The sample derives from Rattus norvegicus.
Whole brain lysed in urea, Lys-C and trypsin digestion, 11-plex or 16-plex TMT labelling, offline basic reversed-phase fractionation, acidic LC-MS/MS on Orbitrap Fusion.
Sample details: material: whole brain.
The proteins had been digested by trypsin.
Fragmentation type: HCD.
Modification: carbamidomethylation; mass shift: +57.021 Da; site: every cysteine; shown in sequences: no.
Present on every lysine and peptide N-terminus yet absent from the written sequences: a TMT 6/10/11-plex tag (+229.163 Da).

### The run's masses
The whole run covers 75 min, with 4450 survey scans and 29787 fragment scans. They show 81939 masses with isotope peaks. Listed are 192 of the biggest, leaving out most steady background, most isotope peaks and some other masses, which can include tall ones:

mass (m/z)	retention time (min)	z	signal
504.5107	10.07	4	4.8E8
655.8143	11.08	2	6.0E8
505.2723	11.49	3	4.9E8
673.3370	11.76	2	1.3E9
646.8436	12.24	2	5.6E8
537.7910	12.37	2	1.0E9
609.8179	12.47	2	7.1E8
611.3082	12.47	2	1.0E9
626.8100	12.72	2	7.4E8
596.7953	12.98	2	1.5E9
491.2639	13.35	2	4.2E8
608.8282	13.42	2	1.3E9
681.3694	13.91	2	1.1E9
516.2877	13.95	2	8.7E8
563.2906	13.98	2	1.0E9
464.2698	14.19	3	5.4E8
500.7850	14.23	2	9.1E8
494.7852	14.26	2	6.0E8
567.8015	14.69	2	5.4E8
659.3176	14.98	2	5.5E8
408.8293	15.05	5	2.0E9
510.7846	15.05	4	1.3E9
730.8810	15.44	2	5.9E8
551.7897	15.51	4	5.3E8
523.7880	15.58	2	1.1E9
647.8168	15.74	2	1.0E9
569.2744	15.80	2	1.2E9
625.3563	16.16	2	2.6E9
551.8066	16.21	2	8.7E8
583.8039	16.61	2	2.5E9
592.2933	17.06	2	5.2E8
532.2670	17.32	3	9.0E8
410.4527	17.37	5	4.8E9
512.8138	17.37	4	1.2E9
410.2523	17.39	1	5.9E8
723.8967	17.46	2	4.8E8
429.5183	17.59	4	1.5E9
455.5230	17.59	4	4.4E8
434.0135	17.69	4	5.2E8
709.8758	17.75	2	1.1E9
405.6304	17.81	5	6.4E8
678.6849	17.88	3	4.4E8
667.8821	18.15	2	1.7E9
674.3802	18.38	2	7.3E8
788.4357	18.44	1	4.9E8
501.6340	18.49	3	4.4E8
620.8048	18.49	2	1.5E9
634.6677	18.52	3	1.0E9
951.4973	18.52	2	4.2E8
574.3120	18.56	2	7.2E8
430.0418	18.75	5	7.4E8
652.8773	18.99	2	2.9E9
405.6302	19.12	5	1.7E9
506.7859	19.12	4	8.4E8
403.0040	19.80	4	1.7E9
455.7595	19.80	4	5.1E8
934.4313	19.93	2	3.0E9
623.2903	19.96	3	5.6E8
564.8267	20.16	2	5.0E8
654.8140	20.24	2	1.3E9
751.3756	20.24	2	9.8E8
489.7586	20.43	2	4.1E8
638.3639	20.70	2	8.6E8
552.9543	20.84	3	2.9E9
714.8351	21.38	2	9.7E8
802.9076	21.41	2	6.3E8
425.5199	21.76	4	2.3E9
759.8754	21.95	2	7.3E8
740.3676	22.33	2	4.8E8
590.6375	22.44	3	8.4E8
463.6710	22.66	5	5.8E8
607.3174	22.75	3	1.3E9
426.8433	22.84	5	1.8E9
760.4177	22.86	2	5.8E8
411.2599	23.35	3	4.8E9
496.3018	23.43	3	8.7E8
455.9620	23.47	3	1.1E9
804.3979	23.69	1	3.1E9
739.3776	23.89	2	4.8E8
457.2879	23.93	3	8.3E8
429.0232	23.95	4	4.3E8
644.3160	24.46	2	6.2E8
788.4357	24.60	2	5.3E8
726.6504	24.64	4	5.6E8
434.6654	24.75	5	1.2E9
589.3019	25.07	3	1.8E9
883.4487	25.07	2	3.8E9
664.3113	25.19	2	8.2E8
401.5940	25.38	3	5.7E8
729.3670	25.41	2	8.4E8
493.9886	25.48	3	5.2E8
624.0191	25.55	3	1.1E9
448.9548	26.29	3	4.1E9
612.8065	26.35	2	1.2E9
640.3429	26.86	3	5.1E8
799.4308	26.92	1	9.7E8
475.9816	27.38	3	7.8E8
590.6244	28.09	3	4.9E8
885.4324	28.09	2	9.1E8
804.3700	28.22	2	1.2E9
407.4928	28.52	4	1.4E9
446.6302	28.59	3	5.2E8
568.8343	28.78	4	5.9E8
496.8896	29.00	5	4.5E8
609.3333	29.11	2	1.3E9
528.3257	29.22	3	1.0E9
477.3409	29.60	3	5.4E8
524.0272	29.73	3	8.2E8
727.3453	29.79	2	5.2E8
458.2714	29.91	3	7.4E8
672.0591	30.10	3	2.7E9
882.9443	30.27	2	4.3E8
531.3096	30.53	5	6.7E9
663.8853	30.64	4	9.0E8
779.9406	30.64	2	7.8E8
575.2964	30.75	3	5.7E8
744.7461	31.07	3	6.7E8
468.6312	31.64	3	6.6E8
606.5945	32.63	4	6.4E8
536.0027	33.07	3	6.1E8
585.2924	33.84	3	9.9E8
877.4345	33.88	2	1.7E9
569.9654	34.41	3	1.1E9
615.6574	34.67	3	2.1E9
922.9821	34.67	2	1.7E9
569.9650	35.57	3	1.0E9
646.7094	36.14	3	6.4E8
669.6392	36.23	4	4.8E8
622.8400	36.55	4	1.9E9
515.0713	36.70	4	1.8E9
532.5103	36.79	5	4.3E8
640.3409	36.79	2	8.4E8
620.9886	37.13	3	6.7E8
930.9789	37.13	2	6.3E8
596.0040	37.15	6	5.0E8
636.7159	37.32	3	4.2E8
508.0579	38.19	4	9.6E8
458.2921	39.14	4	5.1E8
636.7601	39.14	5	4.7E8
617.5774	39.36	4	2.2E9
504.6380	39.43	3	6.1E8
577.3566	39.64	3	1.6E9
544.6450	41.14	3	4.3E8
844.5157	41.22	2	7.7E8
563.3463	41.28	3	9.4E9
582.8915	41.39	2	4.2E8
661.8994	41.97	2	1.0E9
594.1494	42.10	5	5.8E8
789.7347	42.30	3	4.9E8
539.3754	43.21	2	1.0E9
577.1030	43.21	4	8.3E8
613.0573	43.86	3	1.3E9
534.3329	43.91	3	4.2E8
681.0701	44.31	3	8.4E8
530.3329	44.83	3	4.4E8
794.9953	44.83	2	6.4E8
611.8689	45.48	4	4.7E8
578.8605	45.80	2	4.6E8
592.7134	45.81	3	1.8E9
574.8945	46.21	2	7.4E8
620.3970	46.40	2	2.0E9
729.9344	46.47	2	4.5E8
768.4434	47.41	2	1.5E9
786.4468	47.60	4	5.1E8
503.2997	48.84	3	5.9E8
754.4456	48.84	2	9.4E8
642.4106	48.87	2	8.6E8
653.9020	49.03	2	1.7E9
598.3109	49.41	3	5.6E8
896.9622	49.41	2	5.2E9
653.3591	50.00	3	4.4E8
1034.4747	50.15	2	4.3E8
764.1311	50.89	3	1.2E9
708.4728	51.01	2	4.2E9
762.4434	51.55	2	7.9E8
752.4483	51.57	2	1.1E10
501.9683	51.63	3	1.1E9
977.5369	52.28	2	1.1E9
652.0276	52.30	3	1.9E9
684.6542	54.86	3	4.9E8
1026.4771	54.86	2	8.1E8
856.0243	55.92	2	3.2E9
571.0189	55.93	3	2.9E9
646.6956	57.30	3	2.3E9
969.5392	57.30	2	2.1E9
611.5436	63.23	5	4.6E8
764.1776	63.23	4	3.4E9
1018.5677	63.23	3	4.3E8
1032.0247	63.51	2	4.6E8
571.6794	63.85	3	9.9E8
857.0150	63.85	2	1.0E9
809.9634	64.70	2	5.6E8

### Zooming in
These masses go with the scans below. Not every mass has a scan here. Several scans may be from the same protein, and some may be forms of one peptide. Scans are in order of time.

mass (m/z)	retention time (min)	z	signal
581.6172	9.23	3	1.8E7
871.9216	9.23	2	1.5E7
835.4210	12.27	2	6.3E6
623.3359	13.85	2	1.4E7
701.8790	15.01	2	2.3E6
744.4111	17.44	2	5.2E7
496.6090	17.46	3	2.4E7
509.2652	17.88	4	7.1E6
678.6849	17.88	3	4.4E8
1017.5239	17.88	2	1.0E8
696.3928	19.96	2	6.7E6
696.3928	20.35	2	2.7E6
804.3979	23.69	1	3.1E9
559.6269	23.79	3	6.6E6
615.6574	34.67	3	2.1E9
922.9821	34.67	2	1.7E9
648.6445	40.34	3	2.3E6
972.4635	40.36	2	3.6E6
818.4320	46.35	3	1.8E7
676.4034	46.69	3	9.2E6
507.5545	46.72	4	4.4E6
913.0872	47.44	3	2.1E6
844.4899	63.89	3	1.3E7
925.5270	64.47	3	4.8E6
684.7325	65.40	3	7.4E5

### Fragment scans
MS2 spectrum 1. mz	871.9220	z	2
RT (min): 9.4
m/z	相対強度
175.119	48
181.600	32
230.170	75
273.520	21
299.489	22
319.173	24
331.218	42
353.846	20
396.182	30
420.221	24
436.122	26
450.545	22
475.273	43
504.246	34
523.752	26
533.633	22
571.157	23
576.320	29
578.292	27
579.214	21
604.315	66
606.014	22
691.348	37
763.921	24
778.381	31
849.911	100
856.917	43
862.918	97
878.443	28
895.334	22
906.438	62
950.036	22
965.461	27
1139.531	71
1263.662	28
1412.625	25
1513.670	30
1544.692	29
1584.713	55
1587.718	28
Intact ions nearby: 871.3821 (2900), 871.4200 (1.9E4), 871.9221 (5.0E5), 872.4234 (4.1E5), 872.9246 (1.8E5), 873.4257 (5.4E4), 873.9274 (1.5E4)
Peptide matches:
1) TGSESSQTGTSATSGR: confident, 99%
Annotation: y1 175.119; tag ion 230.170; y3 319.173; b1 331.218; y4 420.221; b3 475.273; a4 576.320; y6 578.292; b4 604.315; b5 691.348; b6 778.381; prec-18^2+ 862.918; a7 878.443; b7 906.438; y10 965.461; y12 1139.531; y15 1412.625

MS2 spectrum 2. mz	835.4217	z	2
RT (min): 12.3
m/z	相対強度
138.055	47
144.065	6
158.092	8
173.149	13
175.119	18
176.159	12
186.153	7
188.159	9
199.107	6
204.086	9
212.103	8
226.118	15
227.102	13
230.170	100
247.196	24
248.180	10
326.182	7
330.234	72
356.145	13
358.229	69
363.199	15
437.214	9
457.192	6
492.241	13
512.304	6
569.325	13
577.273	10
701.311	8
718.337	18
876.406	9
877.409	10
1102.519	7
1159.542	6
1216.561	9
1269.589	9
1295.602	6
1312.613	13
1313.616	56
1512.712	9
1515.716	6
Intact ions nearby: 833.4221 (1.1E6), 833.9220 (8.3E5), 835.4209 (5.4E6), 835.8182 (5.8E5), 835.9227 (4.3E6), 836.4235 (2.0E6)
Peptide matches:
1) QPGGPQGTPEETSR: confident, 99%
Annotation: y1-17 158.092; y1 175.119; internal PGG 212.103; tag ion 230.170; a1 330.234; internal PEE 356.145; b1 358.229; y3 363.199; internal PGGPQ 437.214; internal TPEE 457.192; y4 492.241; b3 512.304; b4 569.325; y6-17 701.311; y6 718.337; y8 876.406; y13 1312.613

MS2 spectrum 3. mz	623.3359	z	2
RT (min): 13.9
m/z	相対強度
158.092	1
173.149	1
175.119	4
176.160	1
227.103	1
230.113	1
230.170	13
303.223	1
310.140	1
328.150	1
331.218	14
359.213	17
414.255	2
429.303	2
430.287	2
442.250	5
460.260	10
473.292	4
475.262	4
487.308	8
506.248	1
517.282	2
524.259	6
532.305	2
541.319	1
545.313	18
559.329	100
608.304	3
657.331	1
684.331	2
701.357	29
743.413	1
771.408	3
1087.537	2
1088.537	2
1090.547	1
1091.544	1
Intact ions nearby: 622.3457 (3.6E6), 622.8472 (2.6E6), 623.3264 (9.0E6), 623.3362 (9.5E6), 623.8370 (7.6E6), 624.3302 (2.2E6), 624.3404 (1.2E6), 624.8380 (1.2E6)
Peptide matches:
1) TVDPETQAR: confident, 99%
Annotation: y1-17 158.092; y1 175.119; tag ion 230.170; a1 303.223; internal PET-18 310.140; internal PET 328.150; b1 331.218; b2 430.287; y4 475.262; b3 545.313; y6-17 684.331; y6 701.357; a5 743.413; b5 771.408

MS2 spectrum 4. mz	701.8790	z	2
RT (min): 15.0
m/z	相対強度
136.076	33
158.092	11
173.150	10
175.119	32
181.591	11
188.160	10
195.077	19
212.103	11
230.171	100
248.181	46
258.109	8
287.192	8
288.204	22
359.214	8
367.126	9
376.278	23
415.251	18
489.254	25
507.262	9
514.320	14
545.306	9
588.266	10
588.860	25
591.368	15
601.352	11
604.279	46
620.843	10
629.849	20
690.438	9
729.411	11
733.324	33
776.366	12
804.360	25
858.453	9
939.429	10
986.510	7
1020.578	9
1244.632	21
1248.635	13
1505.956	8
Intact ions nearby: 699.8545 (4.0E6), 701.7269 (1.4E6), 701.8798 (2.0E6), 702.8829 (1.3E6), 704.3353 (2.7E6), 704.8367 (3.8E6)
Peptide matches:
1) GQVSQEQELR: confident, 99%
Annotation: y1-17 158.092; y1 175.119; tag ion 230.171; b1 287.192; y2 288.204; b2 415.251; b3 514.320; y4 545.306; b4 601.352; b5 729.411; b6 858.453; b7 986.510

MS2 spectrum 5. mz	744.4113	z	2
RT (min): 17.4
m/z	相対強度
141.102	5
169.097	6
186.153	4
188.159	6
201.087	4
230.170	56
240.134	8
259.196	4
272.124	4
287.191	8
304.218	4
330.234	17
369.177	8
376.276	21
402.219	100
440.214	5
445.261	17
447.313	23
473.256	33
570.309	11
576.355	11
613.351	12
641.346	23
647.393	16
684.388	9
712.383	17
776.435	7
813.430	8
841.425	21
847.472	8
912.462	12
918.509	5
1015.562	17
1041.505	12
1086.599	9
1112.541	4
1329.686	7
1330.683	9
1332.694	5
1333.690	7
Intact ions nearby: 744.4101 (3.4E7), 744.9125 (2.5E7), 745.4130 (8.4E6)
Peptide matches:
1) GDAPAAEAEAK: confident, 99%
Annotation: internal AP-28 141.102; internal AP 169.097; internal AE 201.087; tag ion 230.170; internal APA 240.134; a1 259.196; internal AAE 272.124; b1 287.191; internal PAAE 369.177; y1 376.276; b2 402.219; internal PAAEA 440.214; a3 445.261; y2 447.313; b3 473.256; b4 570.309; y3 576.355; a5 613.351; b5 641.346; y4 647.393; a6 684.388; b6 712.383; y5 776.435; a7 813.430; b7 841.425; y6 847.472; b8 912.462; y7 918.509; y8 1015.562; b9 1041.505; y9 1086.599; b10 1112.541

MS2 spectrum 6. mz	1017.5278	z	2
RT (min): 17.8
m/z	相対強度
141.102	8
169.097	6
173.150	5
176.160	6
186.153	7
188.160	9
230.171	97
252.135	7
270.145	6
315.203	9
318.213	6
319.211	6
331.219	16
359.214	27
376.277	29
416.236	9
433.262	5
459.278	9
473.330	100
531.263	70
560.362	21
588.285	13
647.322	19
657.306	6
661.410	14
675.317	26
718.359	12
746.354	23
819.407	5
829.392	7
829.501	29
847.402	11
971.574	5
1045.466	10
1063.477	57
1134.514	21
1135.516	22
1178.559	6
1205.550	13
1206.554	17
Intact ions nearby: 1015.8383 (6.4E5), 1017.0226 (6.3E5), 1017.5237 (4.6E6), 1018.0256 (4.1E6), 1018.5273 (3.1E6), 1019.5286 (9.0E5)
Peptide matches:
1) EGDGSATTDAAPATSPK: confident, 99%
Annotation: internal AP-28 141.102; internal AP 169.097; tag ion 230.171; internal PAT-18 252.135; internal PAT 270.145; a1 331.219; b1 359.214; y1 376.277; b2 416.236; y2 473.330; b3 531.263; y3 560.362; b4 588.285; a5 647.322; b5-18 657.306; y4 661.410; b5 675.317; a6 718.359; b6 746.354; a7 819.407; b7-18 829.392; y6 829.501; b7 847.402; y8 971.574; b9-18 1045.466; b9 1063.477; b10 1134.514; b10 iso1 1135.516; b11 1205.550; b11 iso1 1206.554

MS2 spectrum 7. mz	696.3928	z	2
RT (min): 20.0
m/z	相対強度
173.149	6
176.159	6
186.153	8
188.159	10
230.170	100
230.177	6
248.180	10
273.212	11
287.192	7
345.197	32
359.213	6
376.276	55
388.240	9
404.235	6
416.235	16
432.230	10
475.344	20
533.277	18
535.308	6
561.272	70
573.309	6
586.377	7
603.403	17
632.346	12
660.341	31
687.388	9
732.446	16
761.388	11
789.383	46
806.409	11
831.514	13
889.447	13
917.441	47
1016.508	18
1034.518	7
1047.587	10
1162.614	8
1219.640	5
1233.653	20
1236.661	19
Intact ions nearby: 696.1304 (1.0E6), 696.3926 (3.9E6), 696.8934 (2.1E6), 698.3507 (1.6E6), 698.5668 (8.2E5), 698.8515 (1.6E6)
Peptide matches:
1) SEDVEQVK: confident, 99%
Annotation: tag ion 230.170; y1 376.276; y2 475.344; a3 533.277; b3 561.272; y3-17 586.377; y3 603.403; a4 632.346; b4 660.341; prec-18^2+ 687.388; y4 732.446; a5 761.388; b5 789.383; y5 831.514; a6 889.447; b6 917.441; b7 1016.508

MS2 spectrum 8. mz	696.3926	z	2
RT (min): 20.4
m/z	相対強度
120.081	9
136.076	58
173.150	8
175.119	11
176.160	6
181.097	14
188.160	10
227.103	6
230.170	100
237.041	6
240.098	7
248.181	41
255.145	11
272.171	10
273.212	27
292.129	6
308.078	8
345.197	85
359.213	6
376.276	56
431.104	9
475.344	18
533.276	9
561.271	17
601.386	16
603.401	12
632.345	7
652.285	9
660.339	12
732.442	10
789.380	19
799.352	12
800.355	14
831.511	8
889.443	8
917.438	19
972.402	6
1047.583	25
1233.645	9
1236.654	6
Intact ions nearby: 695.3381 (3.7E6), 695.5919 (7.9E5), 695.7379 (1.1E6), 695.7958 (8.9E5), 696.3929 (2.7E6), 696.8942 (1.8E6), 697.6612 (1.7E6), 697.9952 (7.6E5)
The same precursor as scan 7 and at about the same time. Shared peaks include scan 7's b4, b5, b6, y1, y2, y3, y4 and y5.
Peptide matches:
1) SEDVEQVK: confident, 99%
Annotation: tag ion 230.170; y1 376.276; y2 475.344; a3 533.276; b3 561.271; y3 603.401; a4 632.345; b4 660.339; y4 732.442; b5 789.380; y5 831.511; a6 889.443; b6 917.438

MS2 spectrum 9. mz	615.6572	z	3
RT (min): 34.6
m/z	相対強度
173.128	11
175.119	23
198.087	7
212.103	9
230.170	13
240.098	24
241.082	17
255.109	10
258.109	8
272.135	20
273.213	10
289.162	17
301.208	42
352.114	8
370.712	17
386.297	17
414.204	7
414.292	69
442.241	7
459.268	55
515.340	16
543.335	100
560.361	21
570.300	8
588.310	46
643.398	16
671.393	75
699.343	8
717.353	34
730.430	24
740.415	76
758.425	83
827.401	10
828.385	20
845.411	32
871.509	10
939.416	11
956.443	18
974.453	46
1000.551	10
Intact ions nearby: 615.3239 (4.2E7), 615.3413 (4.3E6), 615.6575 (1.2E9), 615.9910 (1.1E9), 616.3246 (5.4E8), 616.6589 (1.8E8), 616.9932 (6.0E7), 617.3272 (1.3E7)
Peptide matches:
1) AIEQSIEQEEGLNR: confident, 99%
Annotation: y1 175.119; tag ion 230.170; internal EQ-18 240.098; internal EQ 258.109; y2-17 272.135; a1 273.213; y2 289.162; b1 301.208; a2 386.297; y7-18^2+ 414.204; b2 414.292; y4-17 442.241; y4 459.268; a3 515.340; b3 543.335; y5-18 570.300; y5 588.310; a4 643.398; b4 671.393; y6-18 699.343; y6 717.353; a5 730.430; b5-18 740.415; b5 758.425; y7-18 827.401; y7-17 828.385; y7 845.411; b6 871.509; y8-18 956.443; y8 974.453; b7 1000.551

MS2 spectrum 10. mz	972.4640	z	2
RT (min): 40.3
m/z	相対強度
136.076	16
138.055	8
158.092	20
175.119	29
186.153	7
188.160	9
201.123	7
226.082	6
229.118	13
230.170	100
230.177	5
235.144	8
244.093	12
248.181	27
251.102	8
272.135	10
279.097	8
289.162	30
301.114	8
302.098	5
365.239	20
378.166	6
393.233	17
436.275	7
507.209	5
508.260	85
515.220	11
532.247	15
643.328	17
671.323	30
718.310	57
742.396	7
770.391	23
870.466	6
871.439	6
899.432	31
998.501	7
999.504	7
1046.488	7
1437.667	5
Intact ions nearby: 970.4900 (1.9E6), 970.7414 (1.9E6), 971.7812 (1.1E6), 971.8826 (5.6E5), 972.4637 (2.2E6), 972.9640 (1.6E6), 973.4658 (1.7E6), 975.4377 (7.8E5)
Peptide matches:
1) YDYVEVIDGENEGGR: confident, 99%
Annotation: imm Y 136.076; y1-17 158.092; y1 175.119; internal VE-28 201.123; internal EN-18 226.082; internal VE 229.118; tag ion 230.170; internal EN 244.093; internal DY-28 251.102; y3-17 272.135; internal DY 279.097; y3 289.162; internal GEN 301.114; internal DGE 302.098; a1 365.239; internal DYV 378.166; b1 393.233; internal DYVE 507.209; b2 508.260; y5-17 515.220; y5 532.247; a3 643.328; b3 671.323; y7 718.310; a4 742.396; b4 770.391; a5 871.439; b5 899.432; b6 998.501; b6 iso1 999.504

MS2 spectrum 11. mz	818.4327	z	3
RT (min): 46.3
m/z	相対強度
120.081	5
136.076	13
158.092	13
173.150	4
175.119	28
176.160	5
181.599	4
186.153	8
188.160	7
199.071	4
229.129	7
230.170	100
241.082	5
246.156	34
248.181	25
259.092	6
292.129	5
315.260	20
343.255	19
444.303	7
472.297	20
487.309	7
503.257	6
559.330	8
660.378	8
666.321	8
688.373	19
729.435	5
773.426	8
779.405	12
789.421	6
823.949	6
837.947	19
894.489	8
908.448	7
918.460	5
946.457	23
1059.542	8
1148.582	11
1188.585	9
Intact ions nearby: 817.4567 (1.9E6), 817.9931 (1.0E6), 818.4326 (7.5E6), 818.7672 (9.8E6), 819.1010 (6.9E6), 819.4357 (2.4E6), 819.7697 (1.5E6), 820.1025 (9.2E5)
Peptide matches:
1) LESEEELEKELYQEAR: confident, 99%
Annotation: imm Y 136.076; y1-17 158.092; y1 175.119; y2-17 229.129; tag ion 230.170; internal EE-18 241.082; y2 246.156; internal EE 259.092; internal YQ 292.129; a1 315.260; b1 343.255; a2 444.303; b2 472.297; internal EK 487.309; y4 503.257; b3 559.330; a4 660.378; y5 666.321; b4 688.373; internal ELEK 729.435; b9^2+ 773.426; y6 779.405; b10^2+ 837.947; b11^2+ 894.489; y7 908.448; a6 918.460; b6 946.457; b7 1059.542; b8 1188.585

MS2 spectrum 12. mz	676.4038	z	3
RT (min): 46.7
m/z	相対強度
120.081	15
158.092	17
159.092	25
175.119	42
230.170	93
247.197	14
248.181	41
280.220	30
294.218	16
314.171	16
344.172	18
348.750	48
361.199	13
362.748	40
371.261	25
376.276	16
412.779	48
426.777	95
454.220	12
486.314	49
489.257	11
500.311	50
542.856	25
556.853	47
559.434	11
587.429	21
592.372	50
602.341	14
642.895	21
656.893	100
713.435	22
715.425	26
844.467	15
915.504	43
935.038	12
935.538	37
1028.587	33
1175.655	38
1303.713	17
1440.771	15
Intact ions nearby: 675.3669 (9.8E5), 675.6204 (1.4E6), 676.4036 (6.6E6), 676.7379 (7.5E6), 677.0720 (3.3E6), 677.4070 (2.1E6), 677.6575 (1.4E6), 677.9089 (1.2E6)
Peptide matches:
1) KHQFLAEILQWR: confident, 99%
Annotation: imm F 120.081; y1-17 158.092; imm W 159.092; y1 175.119; tag ion 230.170; b1^2+ 294.218; internal LAE 314.171; y2-17 344.172; y2 361.199; b2^2+ 362.748; b3^2+ 426.777; y3 489.257; b4^2+ 500.311; b5^2+ 556.853; a1 559.434; b1 587.429; b6^2+ 592.372; y4 602.341; b7^2+ 656.893; b8^2+ 713.435; y5 715.425; y6 844.467; y7 915.504; y8 1028.587; y9 1175.655; y10 1303.713; y11 1440.771

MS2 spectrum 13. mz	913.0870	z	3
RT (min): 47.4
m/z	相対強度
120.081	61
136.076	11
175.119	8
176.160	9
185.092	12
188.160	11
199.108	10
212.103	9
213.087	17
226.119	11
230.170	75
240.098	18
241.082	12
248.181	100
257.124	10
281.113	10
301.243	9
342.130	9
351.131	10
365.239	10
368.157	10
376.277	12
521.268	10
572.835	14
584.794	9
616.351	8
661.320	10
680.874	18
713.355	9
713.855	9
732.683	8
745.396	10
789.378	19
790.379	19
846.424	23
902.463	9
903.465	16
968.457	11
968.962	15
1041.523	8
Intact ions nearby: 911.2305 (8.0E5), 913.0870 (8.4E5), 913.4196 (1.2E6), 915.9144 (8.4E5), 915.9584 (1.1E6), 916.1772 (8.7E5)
Peptide matches:
1) VEAKEESEESDEDM[Oxidation]GFGLFD: probable, 90%
Annotation: imm F 120.081; tag ion 230.170; y2 281.113; a1 301.243; b6^2+ 572.835; b7^2+ 616.351; b8^2+ 680.874; b9^2+ 745.396; b11^2+ 846.424; b13^2+ 968.457; b13^2+ iso1 968.962

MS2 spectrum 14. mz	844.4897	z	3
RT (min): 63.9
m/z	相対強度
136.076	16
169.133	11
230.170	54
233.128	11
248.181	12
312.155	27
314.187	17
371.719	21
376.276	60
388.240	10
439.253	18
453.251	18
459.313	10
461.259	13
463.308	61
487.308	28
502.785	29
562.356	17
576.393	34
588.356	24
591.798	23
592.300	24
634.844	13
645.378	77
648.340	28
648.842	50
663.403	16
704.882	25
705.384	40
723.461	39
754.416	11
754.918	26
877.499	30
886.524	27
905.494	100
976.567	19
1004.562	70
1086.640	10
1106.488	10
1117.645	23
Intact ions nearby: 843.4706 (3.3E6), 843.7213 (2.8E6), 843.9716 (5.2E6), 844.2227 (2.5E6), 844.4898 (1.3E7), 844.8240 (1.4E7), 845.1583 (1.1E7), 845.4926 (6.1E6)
Peptide matches:
1) TGVTGPYVLGTGLSLYFLSK: confident, 99%
Annotation: imm Y 136.076; tag ion 230.170; y1 376.276; b2 388.240; a3 459.313; y2 463.308; b3 487.308; y3 576.393; b4 588.356; b5 645.378; y4 723.461; a7 877.499; y5 886.524; b7 905.494; a8 976.567; b8 1004.562; y7 1086.640; b9 1117.645

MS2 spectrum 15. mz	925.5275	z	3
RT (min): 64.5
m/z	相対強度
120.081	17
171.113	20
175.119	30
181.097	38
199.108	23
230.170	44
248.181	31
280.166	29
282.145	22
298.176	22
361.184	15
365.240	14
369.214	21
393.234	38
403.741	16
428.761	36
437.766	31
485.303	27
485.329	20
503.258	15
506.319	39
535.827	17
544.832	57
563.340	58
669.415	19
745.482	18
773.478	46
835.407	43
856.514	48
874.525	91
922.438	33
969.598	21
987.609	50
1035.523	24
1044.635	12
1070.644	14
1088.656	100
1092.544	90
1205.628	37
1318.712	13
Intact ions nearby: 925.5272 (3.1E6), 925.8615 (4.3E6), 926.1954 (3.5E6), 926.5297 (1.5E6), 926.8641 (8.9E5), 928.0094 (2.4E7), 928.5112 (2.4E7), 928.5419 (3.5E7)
Peptide matches:
1) YIGPLTITPTVALIGLSGFQAAGER: confident, 99%
Annotation: imm F 120.081; internal IG 171.113; y1 175.119; y3^2+ 181.097; internal TP 199.108; tag ion 230.170; internal PTV-18 280.166; internal PTV 298.176; y3 361.184; a1 365.240; internal GPLT 369.214; b1 393.234; y5 503.258; b2 506.319; b3 563.340; a5 745.482; b5 773.478; y8 835.407; b6-18 856.514; b6 874.525; y9 922.438; b7-18 969.598; b7 987.609; y10 1035.523; b8-18 1070.644; b8 1088.656; y11 1092.544; y12 1205.628; y13 1318.712

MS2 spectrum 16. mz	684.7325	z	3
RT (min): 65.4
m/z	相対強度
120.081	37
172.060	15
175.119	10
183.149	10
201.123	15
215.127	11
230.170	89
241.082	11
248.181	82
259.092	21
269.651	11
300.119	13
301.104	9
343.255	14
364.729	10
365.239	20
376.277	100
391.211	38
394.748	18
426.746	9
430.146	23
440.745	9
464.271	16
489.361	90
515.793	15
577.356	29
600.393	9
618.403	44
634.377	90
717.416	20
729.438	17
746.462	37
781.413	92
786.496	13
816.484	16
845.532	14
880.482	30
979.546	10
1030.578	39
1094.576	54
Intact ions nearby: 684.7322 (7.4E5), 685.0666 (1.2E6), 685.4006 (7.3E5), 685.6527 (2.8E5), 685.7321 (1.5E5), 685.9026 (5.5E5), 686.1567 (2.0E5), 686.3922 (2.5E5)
Peptide matches:
1) SFLGM[Oxidation]VVDIVQELK: confident, 99%
Annotation: imm F 120.081; tag ion 230.170; y4-18^2+ 364.729; y1 376.277; b2 464.271; y2 489.361; b3 577.356; y3-18 600.393; y3 618.403; b4 634.377; b5-64 717.416; y4-17 729.438; y4 746.462; b5 781.413; b6-64 816.484; y5 845.532; b6 880.482; b7 979.546; b8-64 1030.578; b8 1094.576

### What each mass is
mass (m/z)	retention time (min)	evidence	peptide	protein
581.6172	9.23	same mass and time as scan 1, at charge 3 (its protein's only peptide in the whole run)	TGSESSQTGTSATSGR	Eif4b (rests on one peptide)
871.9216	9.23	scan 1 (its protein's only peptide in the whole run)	TGSESSQTGTSATSGR	Eif4b (rests on one peptide)
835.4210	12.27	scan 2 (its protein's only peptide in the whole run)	QPGGPQGTPEETSR	Tmem143 (rests on one peptide)
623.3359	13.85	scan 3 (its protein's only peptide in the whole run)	TVDPETQAR	Ankrd17 (rests on one peptide)
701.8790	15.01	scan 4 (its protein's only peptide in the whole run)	GQVSQEQELR	Anks3 (rests on one peptide)
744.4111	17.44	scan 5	GDAPAAEAEAK	Gap43
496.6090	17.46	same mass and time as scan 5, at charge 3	GDAPAAEAEAK	Gap43
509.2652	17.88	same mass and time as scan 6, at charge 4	EGDGSATTDAAPATSPK	Gap43
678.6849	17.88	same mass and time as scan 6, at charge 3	EGDGSATTDAAPATSPK	Gap43
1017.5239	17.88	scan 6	EGDGSATTDAAPATSPK	Gap43
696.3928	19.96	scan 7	SEDVEQVK	Stx1b
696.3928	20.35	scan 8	SEDVEQVK	Stx1b
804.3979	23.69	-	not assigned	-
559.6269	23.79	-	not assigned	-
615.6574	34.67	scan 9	AIEQSIEQEEGLNR	Stx1b
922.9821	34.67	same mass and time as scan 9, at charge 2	AIEQSIEQEEGLNR	Stx1b
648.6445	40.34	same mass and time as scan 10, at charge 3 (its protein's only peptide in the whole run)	YDYVEVIDGENEGGR	Nrp1 (rests on one peptide)
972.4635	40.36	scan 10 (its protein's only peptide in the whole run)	YDYVEVIDGENEGGR	Nrp1 (rests on one peptide)
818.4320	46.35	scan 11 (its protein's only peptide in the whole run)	LESEEELEKELYQEAR	Mtx1 (rests on one peptide)
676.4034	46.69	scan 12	KHQFLAEILQWR	Dip2b
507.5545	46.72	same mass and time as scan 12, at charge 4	KHQFLAEILQWR	Dip2b
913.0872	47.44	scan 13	VEAKEESEESDEDM[Oxidation]GFGLFD	Rplp0
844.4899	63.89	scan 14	TGVTGPYVLGTGLSLYFLSK	Atp5pb
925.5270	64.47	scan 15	YIGPLTITPTVALIGLSGFQAAGER	Slc23a2
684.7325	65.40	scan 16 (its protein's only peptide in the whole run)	SFLGM[Oxidation]VVDIVQELK	Pdxk (rests on one peptide)

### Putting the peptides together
- Scans 5 and 6: 2 peptides of Neuromodulin (Gap43, P07936). These scans cover residues 57-67 and 82-98 of its 226 residues.
- Scans 7, 8 and 9: 2 peptides of Syntaxin-1B (Stx1b, P61265). These scans cover residues 47-54 and 94-107 of its 288 residues.